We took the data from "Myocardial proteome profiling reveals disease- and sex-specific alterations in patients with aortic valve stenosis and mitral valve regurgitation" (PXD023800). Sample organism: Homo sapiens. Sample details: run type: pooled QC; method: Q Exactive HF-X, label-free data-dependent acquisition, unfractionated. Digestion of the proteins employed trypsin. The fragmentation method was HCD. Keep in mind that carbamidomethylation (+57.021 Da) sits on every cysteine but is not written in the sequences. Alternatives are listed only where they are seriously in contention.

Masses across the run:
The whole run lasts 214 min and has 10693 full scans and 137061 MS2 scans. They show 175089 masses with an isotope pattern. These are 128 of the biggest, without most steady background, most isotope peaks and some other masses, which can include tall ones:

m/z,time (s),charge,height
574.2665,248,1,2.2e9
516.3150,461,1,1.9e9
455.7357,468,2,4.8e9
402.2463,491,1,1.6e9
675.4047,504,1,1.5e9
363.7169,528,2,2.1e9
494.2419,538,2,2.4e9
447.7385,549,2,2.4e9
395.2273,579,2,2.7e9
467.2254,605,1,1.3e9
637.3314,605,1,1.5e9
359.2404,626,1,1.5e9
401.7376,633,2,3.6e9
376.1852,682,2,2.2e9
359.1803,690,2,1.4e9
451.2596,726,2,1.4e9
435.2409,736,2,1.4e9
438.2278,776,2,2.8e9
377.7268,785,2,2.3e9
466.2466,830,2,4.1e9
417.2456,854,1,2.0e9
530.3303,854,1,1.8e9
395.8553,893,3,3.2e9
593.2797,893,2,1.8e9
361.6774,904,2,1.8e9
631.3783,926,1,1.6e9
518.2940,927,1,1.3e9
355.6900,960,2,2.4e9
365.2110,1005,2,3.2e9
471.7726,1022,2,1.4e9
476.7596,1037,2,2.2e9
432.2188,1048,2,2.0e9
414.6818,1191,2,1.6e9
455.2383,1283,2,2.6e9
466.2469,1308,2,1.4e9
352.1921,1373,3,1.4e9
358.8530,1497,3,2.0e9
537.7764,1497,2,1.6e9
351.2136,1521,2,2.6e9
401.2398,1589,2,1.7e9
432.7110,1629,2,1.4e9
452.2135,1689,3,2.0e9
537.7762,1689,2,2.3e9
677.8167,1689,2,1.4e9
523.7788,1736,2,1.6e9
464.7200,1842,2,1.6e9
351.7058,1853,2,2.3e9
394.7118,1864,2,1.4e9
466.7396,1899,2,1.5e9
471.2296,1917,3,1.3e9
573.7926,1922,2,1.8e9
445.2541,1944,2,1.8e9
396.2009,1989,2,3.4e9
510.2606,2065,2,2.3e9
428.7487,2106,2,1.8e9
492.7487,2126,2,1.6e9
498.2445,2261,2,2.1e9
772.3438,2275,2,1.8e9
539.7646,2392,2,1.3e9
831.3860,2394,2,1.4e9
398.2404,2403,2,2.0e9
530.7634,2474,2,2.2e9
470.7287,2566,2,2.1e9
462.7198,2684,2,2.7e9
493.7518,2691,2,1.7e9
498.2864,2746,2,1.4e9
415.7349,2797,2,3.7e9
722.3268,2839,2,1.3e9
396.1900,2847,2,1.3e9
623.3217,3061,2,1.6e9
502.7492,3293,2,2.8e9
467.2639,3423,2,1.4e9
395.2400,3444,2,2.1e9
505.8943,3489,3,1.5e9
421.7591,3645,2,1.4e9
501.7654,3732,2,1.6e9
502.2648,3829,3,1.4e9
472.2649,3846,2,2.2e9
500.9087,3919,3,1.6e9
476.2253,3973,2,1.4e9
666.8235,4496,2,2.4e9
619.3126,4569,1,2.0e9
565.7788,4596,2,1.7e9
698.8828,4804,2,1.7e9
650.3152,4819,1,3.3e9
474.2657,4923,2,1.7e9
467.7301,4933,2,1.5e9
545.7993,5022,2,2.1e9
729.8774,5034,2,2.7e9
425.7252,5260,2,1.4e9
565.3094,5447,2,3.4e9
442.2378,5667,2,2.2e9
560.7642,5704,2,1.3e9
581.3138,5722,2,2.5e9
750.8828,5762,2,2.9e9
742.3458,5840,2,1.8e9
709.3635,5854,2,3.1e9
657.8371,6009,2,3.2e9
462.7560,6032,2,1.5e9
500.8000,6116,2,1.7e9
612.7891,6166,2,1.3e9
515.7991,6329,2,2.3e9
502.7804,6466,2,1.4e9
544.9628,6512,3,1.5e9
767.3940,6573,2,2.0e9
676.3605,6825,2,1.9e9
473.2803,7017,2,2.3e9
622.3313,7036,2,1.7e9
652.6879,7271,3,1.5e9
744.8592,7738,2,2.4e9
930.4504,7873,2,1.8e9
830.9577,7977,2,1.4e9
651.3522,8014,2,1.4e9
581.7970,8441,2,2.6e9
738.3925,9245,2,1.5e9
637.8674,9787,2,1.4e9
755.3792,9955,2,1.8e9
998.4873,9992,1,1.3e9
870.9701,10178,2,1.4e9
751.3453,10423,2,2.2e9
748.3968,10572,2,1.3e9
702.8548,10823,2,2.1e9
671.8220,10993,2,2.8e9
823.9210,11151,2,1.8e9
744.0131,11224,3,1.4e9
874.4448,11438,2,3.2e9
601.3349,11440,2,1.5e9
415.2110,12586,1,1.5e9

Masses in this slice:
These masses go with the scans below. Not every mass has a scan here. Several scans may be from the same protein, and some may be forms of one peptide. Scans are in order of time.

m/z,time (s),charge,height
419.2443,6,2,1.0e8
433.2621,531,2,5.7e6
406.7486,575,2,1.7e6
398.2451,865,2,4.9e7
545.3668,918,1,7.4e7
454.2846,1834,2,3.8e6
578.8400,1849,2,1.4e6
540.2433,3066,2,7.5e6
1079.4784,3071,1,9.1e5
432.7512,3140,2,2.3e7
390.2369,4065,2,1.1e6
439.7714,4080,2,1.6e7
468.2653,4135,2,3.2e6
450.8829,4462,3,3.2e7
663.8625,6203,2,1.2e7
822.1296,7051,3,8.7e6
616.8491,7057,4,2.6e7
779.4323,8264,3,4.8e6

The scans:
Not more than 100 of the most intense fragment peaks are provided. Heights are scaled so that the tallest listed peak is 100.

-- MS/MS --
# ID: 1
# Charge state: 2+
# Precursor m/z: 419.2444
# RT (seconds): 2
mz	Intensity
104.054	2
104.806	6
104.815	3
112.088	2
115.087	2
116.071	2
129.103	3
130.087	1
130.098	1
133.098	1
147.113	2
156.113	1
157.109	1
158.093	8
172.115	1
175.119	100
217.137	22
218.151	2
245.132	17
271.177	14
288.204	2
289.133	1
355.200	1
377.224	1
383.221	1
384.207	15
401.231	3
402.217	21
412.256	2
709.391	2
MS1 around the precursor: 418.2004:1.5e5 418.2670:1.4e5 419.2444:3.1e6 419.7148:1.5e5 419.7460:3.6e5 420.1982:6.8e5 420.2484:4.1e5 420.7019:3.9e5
Matched peaks: 129.103 -> y1-H2O+; 130.087 -> y1-NH3+; 147.113 -> y1+; 218.151 -> y2+; 355.200 -> b3+; 412.256 -> y4+; 709.391 -> y7+
Call: KPEAPPAK
Est. probability: 90%

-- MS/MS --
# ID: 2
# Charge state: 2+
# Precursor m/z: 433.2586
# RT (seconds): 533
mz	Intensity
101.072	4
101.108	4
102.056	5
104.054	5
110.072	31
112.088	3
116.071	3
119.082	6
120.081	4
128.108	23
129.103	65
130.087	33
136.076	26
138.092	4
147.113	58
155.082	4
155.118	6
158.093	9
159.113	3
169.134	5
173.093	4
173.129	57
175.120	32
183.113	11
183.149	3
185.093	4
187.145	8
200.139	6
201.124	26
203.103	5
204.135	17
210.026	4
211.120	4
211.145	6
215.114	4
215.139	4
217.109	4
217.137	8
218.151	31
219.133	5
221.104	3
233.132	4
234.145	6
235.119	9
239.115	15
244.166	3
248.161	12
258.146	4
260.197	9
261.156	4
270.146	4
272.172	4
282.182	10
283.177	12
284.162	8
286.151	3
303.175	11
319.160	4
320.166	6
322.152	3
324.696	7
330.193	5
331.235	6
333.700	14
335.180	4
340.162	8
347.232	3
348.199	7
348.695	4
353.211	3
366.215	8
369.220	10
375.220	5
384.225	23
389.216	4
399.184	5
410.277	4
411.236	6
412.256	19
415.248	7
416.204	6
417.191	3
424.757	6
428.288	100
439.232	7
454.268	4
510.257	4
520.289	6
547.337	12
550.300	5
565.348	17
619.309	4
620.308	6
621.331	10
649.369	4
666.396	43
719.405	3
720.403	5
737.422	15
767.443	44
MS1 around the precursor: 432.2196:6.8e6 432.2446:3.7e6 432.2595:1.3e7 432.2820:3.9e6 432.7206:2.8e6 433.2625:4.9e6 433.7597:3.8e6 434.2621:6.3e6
Matched peaks: 101.108 -> a1+; 102.056 -> imm. E; 129.103 -> y1-H2O+; 130.087 -> y1-NH3+; 147.113 -> y1+; 200.139 -> y2-H2O+; 201.124 -> y2-NH3+; 218.151 -> y2+; 412.256 -> y4+; 454.268 -> b4+; 719.405 -> b7+; 720.403 -> y7-NH3+; 737.422 -> y7+
Call: KPEVPPAK
Est. probability: 80%

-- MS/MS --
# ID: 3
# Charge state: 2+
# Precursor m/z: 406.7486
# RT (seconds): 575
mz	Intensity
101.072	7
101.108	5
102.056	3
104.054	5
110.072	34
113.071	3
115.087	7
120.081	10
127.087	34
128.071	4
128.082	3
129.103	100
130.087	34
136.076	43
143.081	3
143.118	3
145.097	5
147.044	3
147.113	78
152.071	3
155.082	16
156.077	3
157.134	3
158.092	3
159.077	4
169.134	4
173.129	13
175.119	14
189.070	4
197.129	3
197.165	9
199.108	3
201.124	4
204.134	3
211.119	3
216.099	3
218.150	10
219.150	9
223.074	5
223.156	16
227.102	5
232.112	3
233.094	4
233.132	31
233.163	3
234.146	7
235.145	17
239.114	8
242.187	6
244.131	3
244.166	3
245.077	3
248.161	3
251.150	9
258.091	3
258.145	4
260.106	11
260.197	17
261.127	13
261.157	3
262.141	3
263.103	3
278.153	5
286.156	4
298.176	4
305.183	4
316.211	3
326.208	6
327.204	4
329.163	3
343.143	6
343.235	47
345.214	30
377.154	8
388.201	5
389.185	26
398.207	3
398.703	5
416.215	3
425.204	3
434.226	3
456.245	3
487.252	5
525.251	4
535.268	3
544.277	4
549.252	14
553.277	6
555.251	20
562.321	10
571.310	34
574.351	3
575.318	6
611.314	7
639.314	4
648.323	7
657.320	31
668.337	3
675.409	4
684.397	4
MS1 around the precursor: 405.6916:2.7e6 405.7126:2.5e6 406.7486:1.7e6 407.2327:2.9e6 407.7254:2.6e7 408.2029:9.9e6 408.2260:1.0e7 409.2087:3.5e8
Matched peaks: 101.108 -> a1+; 102.056 -> imm. E; 129.103 -> y1-H2O+; 130.087 -> y1-NH3+; 147.113 -> y1+; 242.187 -> b2+; 248.161 -> y2+; 286.156 -> y5++; 327.204 -> y3-H2O+; 345.214 -> y3+; 456.245 -> y4-H2O+; 571.310 -> y5+; 684.397 -> y6+
Call: KIPEPTK
Est. probability: 90%

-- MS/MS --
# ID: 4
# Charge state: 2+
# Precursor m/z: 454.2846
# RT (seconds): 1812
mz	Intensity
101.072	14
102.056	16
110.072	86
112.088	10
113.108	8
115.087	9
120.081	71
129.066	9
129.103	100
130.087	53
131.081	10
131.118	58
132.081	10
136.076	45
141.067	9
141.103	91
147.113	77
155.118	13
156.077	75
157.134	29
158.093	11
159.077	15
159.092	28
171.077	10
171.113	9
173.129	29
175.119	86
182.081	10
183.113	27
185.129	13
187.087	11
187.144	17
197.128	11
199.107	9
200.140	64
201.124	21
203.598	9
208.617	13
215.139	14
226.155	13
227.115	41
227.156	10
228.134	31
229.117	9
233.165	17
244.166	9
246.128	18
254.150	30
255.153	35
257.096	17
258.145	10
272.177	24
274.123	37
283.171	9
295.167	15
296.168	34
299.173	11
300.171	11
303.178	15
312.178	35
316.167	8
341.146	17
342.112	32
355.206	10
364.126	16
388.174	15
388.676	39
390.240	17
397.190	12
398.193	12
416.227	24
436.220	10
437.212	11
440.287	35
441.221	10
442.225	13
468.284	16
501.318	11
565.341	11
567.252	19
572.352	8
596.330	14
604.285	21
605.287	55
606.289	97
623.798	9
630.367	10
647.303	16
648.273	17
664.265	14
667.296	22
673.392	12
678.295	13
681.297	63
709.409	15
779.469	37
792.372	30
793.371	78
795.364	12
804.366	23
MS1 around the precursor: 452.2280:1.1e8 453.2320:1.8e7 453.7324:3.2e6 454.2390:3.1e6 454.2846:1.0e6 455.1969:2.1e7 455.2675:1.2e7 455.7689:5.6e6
Matched peaks: 102.056 -> imm. E; 129.103 -> y1-H2O+; 130.087 -> y1-NH3+; 147.113 -> y1+; 226.155 -> b2+; 283.171 -> b5++; 390.240 -> y7++; 440.287 -> y4+; 468.284 -> b4+; 565.341 -> b5+; 779.469 -> y7+
Call: KPELPPVK
Est. probability: 90%

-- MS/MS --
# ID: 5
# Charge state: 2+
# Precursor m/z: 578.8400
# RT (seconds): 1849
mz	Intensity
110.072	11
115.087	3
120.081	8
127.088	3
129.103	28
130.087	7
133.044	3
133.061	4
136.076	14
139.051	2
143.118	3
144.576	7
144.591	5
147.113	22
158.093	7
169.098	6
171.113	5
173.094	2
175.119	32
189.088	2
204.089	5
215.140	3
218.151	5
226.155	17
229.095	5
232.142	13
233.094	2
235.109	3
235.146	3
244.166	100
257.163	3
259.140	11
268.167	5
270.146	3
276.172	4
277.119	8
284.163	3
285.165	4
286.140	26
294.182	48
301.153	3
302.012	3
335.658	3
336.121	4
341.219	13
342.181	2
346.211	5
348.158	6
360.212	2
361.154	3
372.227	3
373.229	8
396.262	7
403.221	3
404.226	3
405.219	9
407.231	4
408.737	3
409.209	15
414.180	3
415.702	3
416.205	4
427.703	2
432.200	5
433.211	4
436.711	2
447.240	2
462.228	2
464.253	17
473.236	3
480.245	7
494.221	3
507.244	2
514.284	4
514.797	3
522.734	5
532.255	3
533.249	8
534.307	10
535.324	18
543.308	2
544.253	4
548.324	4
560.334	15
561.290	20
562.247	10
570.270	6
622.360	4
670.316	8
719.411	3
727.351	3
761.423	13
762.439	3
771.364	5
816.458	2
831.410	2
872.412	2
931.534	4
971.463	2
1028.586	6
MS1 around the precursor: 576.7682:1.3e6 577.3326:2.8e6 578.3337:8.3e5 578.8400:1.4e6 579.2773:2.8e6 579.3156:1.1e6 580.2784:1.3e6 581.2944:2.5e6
Matched peaks: 129.103 -> y1-H2O+; 130.087 -> y1-NH3+; 147.113 -> y1+; 226.155 -> b2+; 244.166 -> y2+; 268.167 -> y5++; 341.219 -> y3+; 360.212 -> b7++; 396.262 -> b4+; 408.737 -> b8++; 514.797 -> y10++; 535.324 -> y5+; 622.360 -> b6+; 719.411 -> b7+; 761.423 -> y7+; 816.458 -> b8+; 931.534 -> y9+; 1028.586 -> y10+
Call: KPAVPEPPPPK
Est. probability: 99%

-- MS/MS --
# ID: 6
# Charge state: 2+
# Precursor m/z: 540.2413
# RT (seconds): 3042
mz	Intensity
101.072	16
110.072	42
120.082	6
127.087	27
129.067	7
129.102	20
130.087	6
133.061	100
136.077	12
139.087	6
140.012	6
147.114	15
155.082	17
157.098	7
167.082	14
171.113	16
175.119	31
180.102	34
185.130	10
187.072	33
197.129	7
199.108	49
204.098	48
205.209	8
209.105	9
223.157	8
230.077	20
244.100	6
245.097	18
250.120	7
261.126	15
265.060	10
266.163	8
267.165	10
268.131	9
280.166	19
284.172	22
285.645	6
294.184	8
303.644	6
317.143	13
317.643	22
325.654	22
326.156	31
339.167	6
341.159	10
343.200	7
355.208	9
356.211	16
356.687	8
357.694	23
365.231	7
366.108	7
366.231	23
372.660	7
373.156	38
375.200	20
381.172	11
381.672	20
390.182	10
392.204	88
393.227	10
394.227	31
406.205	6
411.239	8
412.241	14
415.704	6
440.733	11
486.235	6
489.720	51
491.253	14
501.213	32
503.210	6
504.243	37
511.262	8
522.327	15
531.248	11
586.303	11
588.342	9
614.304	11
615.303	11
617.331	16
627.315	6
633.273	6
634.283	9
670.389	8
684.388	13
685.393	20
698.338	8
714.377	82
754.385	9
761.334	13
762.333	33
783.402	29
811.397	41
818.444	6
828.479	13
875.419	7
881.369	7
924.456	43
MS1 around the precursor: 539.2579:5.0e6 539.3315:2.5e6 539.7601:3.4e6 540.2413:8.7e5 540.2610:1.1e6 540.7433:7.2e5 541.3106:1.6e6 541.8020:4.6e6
Matched peaks: 171.113 -> a2+; 175.119 -> y1+; 199.108 -> b2+; 268.131 -> b3-H3PO4+; 357.694 -> y6++; 366.108 -> b3+; 375.200 -> y3+; 392.204 -> y7-H3PO4++; 440.733 -> y8-H3PO4++; 486.235 -> y4-H2O+; 489.720 -> y8++; 491.253 -> precursor-H3PO4++; 504.243 -> y4+; 617.331 -> y5+; 714.377 -> y6+; 783.402 -> y7-H3PO4+
Call: TPS[+79.9663]PIEAER
Est. probability: 99%

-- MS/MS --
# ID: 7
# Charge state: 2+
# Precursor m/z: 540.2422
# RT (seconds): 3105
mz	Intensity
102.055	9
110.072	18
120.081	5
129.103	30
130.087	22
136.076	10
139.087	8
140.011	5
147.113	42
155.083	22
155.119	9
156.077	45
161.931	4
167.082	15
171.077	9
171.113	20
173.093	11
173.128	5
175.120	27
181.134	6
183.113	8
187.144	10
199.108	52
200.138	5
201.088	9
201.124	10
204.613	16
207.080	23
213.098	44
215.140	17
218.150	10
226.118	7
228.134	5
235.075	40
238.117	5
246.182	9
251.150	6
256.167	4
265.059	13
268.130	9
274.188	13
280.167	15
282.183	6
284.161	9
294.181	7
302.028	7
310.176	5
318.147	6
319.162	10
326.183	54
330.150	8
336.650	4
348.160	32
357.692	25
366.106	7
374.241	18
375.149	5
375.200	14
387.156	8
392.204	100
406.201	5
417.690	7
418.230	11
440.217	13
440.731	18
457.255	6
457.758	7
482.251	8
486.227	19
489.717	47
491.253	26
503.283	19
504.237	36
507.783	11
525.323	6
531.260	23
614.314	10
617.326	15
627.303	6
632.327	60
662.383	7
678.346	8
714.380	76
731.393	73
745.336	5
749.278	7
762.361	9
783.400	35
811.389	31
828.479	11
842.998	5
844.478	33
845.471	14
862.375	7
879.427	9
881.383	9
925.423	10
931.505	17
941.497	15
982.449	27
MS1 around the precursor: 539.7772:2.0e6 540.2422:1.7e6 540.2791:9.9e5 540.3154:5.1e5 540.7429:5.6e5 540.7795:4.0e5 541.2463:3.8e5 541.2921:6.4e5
Same precursor as scan 6. Shared peaks include that scan's b3+, y1+, y3+, y4+, y5+, y6+, y6++ and y8++.
Matched peaks: 102.055 -> imm. E; 171.113 -> a2+; 175.120 -> y1+; 199.108 -> b2+; 268.130 -> b3-H3PO4+; 357.692 -> y6++; 366.106 -> b3+; 375.200 -> y3+; 392.204 -> y7-H3PO4++; 440.731 -> y8-H3PO4++; 486.227 -> y4-H2O+; 489.717 -> y8++; 491.253 -> precursor-H3PO4++; 504.237 -> y4+; 617.326 -> y5+; 678.346 -> b7-H3PO4+; 714.380 -> y6+; 783.400 -> y7-H3PO4+; 881.383 -> y7+
Call: TPS[+79.9663]PIEAER
Est. probability: 99%

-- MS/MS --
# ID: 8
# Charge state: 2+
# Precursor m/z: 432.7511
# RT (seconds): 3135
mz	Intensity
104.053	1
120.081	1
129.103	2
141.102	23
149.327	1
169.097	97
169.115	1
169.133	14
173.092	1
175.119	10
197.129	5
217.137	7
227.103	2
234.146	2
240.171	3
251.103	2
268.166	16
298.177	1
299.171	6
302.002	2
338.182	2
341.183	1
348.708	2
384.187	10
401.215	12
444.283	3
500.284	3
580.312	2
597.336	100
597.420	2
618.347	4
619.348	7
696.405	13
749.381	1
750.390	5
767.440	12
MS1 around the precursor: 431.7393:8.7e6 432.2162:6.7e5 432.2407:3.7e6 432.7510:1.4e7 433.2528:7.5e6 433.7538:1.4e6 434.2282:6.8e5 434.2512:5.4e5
Matched peaks: 141.102 -> a2+; 169.097 -> b2+; 169.133 -> int. VP-CO; 175.119 -> y1+; 197.129 -> int. VP; 227.103 -> int. PE; 240.171 -> a3+; 268.166 -> b3+; 299.171 -> y5++; 348.708 -> y6++; 384.187 -> y3-NH3+; 401.215 -> y3+; 500.284 -> y4+; 580.312 -> y5-NH3+; 597.336 -> y5+; 696.405 -> y6+; 767.440 -> y7+
Call: PAVPVPER
Est. probability: 99%

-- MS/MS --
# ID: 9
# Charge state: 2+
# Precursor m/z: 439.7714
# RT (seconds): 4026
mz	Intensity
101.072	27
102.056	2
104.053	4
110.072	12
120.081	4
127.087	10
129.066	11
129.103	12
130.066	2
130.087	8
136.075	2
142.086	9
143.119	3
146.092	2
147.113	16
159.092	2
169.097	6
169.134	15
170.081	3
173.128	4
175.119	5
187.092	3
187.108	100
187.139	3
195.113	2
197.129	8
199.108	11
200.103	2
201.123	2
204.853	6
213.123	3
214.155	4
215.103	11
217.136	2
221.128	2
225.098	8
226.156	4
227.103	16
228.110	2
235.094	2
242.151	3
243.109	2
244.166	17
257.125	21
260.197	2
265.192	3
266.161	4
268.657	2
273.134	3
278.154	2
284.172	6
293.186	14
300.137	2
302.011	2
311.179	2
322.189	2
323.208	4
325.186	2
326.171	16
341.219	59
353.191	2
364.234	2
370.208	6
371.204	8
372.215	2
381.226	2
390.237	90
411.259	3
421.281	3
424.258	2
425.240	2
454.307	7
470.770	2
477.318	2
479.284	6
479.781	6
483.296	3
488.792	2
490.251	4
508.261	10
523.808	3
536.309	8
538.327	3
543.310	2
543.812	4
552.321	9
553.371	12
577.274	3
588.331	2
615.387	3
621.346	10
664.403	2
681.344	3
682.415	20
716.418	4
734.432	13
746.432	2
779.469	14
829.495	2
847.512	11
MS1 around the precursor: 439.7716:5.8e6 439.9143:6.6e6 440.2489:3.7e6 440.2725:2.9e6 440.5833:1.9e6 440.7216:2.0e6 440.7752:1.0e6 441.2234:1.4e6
Matched peaks: 102.056 -> imm. E; 129.103 -> y1-H2O+; 130.087 -> y1-NH3+; 147.113 -> y1+; 169.134 -> a2+; 197.129 -> b2+; 226.156 -> y2-H2O+; 244.166 -> y2+; 323.208 -> y3-H2O+; 326.171 -> b3+; 341.219 -> y3+; 390.237 -> y7++; 425.240 -> b4+; 454.307 -> y4+; 536.309 -> int. PEVLP; 538.327 -> b5+; 553.371 -> y5+; 664.403 -> y6-H2O+; 682.415 -> y6+; 779.469 -> y7+
Call: VPEVLPPK
Est. probability: 99%
Probable co-eluting peptide: DVGAQILLHSHK [z=3] - 215.103 -> b2+; 284.172 -> y2+; 371.204 -> y3+; 508.261 -> y4+; 621.346 -> y5+; 734.432 -> y6+; 847.512 -> y7+

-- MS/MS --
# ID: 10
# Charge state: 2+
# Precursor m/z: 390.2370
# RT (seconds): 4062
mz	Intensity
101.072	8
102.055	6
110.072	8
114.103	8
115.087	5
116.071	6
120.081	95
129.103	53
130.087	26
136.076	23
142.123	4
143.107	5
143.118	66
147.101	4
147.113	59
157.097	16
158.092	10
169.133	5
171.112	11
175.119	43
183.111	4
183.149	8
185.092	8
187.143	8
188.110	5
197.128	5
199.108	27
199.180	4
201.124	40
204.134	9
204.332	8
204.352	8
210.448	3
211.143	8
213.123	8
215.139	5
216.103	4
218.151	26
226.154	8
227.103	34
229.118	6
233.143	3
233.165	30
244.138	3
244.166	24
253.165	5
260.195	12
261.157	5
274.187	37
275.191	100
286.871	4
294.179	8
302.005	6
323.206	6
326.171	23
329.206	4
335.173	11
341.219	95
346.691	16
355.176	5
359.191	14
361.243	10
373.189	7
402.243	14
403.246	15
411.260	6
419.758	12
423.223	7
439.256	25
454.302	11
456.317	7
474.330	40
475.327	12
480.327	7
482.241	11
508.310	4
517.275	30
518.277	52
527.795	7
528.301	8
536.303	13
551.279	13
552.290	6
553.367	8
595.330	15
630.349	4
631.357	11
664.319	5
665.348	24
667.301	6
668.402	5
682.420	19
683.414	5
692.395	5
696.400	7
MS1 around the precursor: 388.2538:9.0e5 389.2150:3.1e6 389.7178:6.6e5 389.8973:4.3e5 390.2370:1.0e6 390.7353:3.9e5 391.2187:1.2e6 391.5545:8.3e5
Relative to scan 9, the neutral mass is about 99.07 Da lighter. Shared peaks include scan 9's y1+, y2+, y3+, y4+, y5+ and y6+. Shifted by that mass: scan 9's b3+ to 227.103 (b2+ here), b4+ to 326.171 (b3+ here), b5+ to 439.256 (b4+ here).
Matched peaks: 102.055 -> imm. E; 129.103 -> y1-H2O+; 130.087 -> y1-NH3+; 147.113 -> y1+; 199.108 -> a2+; 226.154 -> y2-H2O+; 227.103 -> b2+; 244.166 -> y2+; 323.206 -> y3-H2O+; 326.171 -> b3+; 341.219 -> y3+; 411.260 -> a4+; 439.256 -> b4+; 454.302 -> y4+; 553.367 -> y5+; 682.420 -> y6+
Call: PEVLPPK
Est. probability: 99%

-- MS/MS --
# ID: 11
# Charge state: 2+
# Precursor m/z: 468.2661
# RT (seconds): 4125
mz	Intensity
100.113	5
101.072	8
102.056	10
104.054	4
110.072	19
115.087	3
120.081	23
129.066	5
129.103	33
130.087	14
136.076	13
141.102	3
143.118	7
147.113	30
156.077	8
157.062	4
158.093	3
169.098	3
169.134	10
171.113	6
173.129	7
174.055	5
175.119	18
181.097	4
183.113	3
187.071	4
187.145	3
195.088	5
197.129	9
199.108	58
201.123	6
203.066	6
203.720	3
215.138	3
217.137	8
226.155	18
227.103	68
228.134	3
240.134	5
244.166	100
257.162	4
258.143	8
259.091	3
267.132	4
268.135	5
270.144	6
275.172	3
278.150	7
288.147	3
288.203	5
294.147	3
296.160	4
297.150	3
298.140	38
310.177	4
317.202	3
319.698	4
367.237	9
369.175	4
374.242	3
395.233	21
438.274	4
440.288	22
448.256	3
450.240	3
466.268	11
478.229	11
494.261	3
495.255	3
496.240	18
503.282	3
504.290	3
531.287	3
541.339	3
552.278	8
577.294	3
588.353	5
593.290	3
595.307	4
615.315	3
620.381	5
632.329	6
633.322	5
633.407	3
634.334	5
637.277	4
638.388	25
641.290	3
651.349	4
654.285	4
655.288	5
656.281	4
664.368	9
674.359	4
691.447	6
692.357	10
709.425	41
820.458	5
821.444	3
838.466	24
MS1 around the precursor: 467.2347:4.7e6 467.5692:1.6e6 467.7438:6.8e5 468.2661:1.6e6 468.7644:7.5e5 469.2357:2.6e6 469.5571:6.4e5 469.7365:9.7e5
Matched peaks: 102.056 -> imm. E; 129.103 -> y1-H2O+; 130.087 -> y1-NH3+; 141.102 -> int. AP-CO; 147.113 -> y1+; 169.098 -> int. AP; 169.134 -> int. PV-CO; 197.129 -> int. PV; 199.108 -> a2+; 226.155 -> y2-H2O+; 227.103 -> b2+; 244.166 -> y2+; 270.144 -> a3+; 278.150 -> int. PTP-H2O; 296.160 -> int. PTP; 298.140 -> b3+; 319.698 -> y6++; 440.288 -> y4+; 478.229 -> b5-H2O+; 496.240 -> b5+; 541.339 -> y5+; 593.290 -> b6+; 620.381 -> y6-H2O+; 638.388 -> y6+; 664.368 -> a7+; 692.357 -> b7+; 709.425 -> y7+; 820.458 -> y8-H2O+; 821.444 -> y8-NH3+; 838.466 -> y8+
Call: PEAPTPVPK
Est. probability: 99%

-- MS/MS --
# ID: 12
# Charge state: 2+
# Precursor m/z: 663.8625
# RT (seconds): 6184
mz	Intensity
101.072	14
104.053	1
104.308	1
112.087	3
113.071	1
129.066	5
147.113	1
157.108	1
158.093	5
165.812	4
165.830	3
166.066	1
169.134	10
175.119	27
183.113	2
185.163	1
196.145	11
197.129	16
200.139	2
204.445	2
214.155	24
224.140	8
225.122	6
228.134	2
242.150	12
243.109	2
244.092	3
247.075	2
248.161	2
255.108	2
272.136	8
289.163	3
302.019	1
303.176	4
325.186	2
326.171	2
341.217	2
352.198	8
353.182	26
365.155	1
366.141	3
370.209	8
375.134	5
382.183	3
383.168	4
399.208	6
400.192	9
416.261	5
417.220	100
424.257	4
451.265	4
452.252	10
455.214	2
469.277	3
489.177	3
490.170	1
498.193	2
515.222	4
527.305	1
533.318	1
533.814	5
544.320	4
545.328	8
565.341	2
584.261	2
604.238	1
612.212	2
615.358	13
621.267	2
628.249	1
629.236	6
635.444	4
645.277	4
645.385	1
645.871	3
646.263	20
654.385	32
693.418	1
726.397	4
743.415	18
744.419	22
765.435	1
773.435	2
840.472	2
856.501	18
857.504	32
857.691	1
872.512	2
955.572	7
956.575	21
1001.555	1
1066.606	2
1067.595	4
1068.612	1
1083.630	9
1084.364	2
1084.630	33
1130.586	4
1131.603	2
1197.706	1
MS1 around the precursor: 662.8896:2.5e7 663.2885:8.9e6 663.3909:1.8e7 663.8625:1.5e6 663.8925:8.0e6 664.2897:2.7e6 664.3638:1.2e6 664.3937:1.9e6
Matched peaks: 147.113 -> y1+; 169.134 -> a2+; 197.129 -> b2+; 248.161 -> y2+; 326.171 -> b3+; 455.214 -> b4+; 545.328 -> y5+; 773.435 -> y7+; 872.512 -> y8+; 1001.555 -> y9+; 1130.586 -> y10+
Call: PVEEVEVPTVTK
Est. probability: 75%

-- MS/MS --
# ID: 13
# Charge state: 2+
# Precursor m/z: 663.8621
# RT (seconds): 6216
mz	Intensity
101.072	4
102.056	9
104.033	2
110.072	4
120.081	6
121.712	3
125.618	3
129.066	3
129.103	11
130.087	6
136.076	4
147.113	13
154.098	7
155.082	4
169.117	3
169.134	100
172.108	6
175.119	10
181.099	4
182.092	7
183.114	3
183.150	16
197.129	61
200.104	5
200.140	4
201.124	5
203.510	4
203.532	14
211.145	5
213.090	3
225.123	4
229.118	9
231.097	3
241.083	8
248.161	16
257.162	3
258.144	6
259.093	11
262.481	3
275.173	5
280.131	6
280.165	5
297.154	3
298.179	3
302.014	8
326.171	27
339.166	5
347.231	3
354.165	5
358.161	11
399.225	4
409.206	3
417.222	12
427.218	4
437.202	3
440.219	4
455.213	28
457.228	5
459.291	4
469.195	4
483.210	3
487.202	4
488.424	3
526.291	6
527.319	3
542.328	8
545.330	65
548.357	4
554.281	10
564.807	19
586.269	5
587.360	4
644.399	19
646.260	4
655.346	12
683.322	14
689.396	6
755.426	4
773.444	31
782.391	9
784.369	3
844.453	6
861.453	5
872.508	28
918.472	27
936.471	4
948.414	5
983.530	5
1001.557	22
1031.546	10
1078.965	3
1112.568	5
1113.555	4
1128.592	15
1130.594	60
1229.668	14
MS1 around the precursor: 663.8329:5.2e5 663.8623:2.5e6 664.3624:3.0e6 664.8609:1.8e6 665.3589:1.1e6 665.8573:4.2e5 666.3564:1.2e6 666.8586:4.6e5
Matched peaks: 102.056 -> imm. E; 129.103 -> y1-H2O+; 130.087 -> y1-NH3+; 147.113 -> y1+; 169.134 -> a2+; 183.114 -> int. TV-H2O; 197.129 -> b2+; 201.124 -> int. TV; 229.118 -> int. VE; 231.097 -> int. EE-CO; 241.083 -> int. EE-H2O; 248.161 -> y2+; 259.093 -> int. EE; 298.179 -> a3+; 326.171 -> b3+; 347.231 -> y3+; 358.161 -> int. VEE; 399.225 -> int. PTVT; 427.218 -> a4+; 437.202 -> b4-H2O+; 455.213 -> b4+; 457.228 -> int. VEEV; 487.202 -> int. EEVE; 526.291 -> a5+; 527.319 -> y5-H2O+; 545.330 -> y5+; 554.281 -> b5+; 644.399 -> y6+; 655.346 -> precursor-NH3++; 683.322 -> b6+; 755.426 -> y7-H2O+; 773.444 -> y7+; 782.391 -> b7+; 872.508 -> y8+; 983.530 -> y9-H2O+; 1001.557 -> y9+; 1113.555 -> y10-NH3+; 1130.594 -> y10+; 1229.668 -> y11+
Call: PVEEVEVPTVTK
Est. probability: 99%

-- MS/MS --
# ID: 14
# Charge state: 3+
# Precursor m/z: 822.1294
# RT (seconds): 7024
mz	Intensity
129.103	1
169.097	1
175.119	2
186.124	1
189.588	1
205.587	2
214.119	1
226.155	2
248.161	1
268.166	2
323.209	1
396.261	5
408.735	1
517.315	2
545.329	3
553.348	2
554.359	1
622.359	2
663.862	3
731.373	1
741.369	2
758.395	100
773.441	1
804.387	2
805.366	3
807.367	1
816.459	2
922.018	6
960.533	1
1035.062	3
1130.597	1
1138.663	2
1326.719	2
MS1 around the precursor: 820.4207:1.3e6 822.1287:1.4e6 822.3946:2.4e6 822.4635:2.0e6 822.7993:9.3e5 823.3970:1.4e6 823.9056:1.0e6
Compared with scan 13, this peptide measures about 1137.66 Da heavier. Recurring here: scan 13's y2+, y5+, y7+ and y10+.
Matched peaks: 129.103 -> y1-H2O+; 226.155 -> b2+; 248.161 -> y2+; 268.166 -> int. PAV; 323.209 -> int. PPK; 396.261 -> b4+; 408.735 -> b8++; 517.315 -> int. PPPPK; 545.329 -> y5+; 622.359 -> b6+; 663.862 -> y12++; 773.441 -> y7+; 816.459 -> b8+; 922.018 -> y17++; 960.533 -> b18++; 1035.062 -> y19++; 1130.597 -> y10+; 1138.663 -> b11+; 1326.719 -> y12+
Call: KPAVPEPPPPKPVEEVEVPTVTK
Est. probability: 90%

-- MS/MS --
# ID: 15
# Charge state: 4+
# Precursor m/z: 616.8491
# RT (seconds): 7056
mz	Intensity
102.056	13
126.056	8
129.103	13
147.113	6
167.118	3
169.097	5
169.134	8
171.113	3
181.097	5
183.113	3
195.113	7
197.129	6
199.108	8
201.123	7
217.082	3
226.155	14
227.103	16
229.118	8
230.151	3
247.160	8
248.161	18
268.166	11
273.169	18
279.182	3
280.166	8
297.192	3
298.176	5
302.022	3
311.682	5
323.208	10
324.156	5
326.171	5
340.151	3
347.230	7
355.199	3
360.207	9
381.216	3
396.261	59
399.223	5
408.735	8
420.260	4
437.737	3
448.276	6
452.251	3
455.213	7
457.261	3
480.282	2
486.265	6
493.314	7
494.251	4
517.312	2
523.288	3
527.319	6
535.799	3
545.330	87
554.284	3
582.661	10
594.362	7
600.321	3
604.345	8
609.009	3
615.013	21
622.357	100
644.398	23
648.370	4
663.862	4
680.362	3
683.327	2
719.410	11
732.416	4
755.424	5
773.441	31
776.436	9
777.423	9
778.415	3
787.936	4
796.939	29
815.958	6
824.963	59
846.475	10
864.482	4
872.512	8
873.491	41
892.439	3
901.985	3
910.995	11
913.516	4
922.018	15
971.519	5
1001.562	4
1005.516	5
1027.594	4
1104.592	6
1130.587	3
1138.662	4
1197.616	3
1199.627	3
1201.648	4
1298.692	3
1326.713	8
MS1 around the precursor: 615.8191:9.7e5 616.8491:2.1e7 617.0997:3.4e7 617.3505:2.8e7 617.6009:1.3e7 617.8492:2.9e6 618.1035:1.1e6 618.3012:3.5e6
The same neutral mass as scan 14, at another charge. Shared peaks include scan 14's b11+, y2+, y5+, y7+, y10+, y12+, y12++ and y17++.
Matched peaks: 102.056 -> imm. E; 129.103 -> y1-H2O+; 147.113 -> y1+; 167.118 -> int. PP-CO; 169.097 -> int. PA; 169.134 -> int. VP-CO; 171.113 -> int. AV; 181.097 -> int. PT-H2O; 183.113 -> int. TV-H2O; 195.113 -> int. PP; 197.129 -> int. VP; 199.108 -> int. PT; 201.123 -> int. TV; 226.155 -> b2+; 227.103 -> int. PE; 229.118 -> int. VE; 230.151 -> y2-H2O+; 247.160 -> b5++; 248.161 -> y2+; 268.166 -> int. PAV; 273.169 -> y5++; 279.182 -> b3-H2O+; 280.166 -> b3-NH3+; 297.192 -> b3+; 298.176 -> int. VPT; 311.682 -> b6++; 323.208 -> int. PPK; 324.156 -> int. PEP; 326.171 -> int. VPE; 347.230 -> y3+; 360.207 -> b7++; 396.261 -> b4+; 399.223 -> int. PTVT; 408.735 -> b8++; 420.260 -> int. PPPK; 448.276 -> y4+; 455.213 -> int. PVEE; 457.261 -> b9++; 493.314 -> b5+; 517.312 -> int. PPPPK; 527.319 -> y5-H2O+; 545.330 -> y5+; 554.284 -> int. PVEEV; 582.661 -> y16+++; 594.362 -> a6+; 604.345 -> b6-H2O+; 615.013 -> y17+++; 622.357 -> b6+; 644.398 -> y6+; 648.370 -> int. PPKPVE; 663.862 -> y12++; 680.362 -> int. PKPVEE; 683.327 -> int. PVEEVE; 719.410 -> b7+; 732.416 -> b14++; 755.424 -> y7-H2O+; 773.441 -> y7+; 776.436 -> y14++; 787.936 -> b15-H2O++; 796.939 -> b15++; 815.958 -> y15-H2O++; 824.963 -> y15++; 846.475 -> b16++; 864.482 -> y16-H2O++; 872.512 -> y8+; 873.491 -> y16++; 901.985 -> b17-H2O++; 910.995 -> b17++; 913.516 -> b9+; 922.018 -> y17++; 1130.587 -> y10+; 1138.662 -> b11+; 1326.713 -> y12+
Call: KPAVPEPPPPKPVEEVEVPTVTK
Est. probability: 99%

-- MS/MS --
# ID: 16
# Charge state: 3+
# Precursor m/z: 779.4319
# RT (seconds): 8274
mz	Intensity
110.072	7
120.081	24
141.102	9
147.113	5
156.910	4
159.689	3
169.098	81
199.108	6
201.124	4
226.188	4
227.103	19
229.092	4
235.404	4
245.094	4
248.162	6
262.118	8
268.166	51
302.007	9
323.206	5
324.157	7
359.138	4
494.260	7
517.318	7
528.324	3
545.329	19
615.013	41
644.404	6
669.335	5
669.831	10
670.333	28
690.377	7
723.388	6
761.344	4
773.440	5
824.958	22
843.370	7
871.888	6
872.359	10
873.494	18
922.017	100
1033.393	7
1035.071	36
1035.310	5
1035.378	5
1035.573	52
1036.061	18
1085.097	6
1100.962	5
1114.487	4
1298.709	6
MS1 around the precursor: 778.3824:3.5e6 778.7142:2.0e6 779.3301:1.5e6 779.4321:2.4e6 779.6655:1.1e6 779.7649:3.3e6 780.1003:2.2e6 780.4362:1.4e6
Compared with scan 14, this peptide measures about 128.09 Da lighter. The peaks in common include scan 14's y2+, y5+, y7+, y17++ and y19++. Moved by the same mass: that scan's b4+ to 268.166 (b3+ here), b6+ to 494.260 (b5+ here).
Matched peaks: 141.102 -> a2+; 147.113 -> y1+; 169.098 -> b2+; 199.108 -> int. PT; 201.124 -> int. TV; 227.103 -> int. PE; 248.162 -> y2+; 268.166 -> b3+; 323.206 -> int. PPK; 324.157 -> int. PEP; 494.260 -> b5+; 517.318 -> int. PPPPK; 545.329 -> y5+; 644.404 -> y6+; 690.377 -> y19+++; 773.440 -> y7+; 824.958 -> y15++; 873.494 -> y16++; 922.017 -> y17++; 1035.071 -> y19++; 1035.573 -> y19++ M+1; 1036.061 -> b20-H2O++
Call: PAVPEPPPPKPVEEVEVPTVTK
Est. probability: 90%

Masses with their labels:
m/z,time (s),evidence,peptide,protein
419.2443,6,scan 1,KPEAPPAK,TTN
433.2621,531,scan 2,KPEVPPAK (uncertain),"TTN, if the peptide is right"
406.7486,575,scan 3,KIPEPTK,TTN
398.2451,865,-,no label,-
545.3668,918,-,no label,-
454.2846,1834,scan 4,KPELPPVK,TTN
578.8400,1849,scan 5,KPAVPEPPPPK,TTN
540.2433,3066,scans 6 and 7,TPS[+79.9663]PIEAER,TTN
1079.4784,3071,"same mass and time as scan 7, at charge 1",TPS[+79.9663]PIEAER,TTN
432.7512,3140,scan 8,PAVPVPER,TTN
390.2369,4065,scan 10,PEVLPPK,TTN
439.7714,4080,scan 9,VPEVLPPK,TTN
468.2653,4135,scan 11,PEAPTPVPK,TTN
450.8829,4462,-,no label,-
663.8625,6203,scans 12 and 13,PVEEVEVPTVTK,TTN
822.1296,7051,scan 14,KPAVPEPPPPKPVEEVEVPTVTK,TTN
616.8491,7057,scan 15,KPAVPEPPPPKPVEEVEVPTVTK,TTN
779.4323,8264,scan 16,PAVPEPPPPKPVEEVEVPTVTK,TTN

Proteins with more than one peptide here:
- Scans 1, 3, 4, 5, 6, 7, 8, 9, 10, 11, 13, 14, 15 and 16: 12 peptides of Titin (TTN, Q8WZ42). These scans cover residues 11205-11213, 11422-11429, 11640-11647, 11668-11675, 11715-11722, 11901-11923, 11927-11933 and 12007-12015 of its 34350 residues. Scans 2 and 12 may belong here too.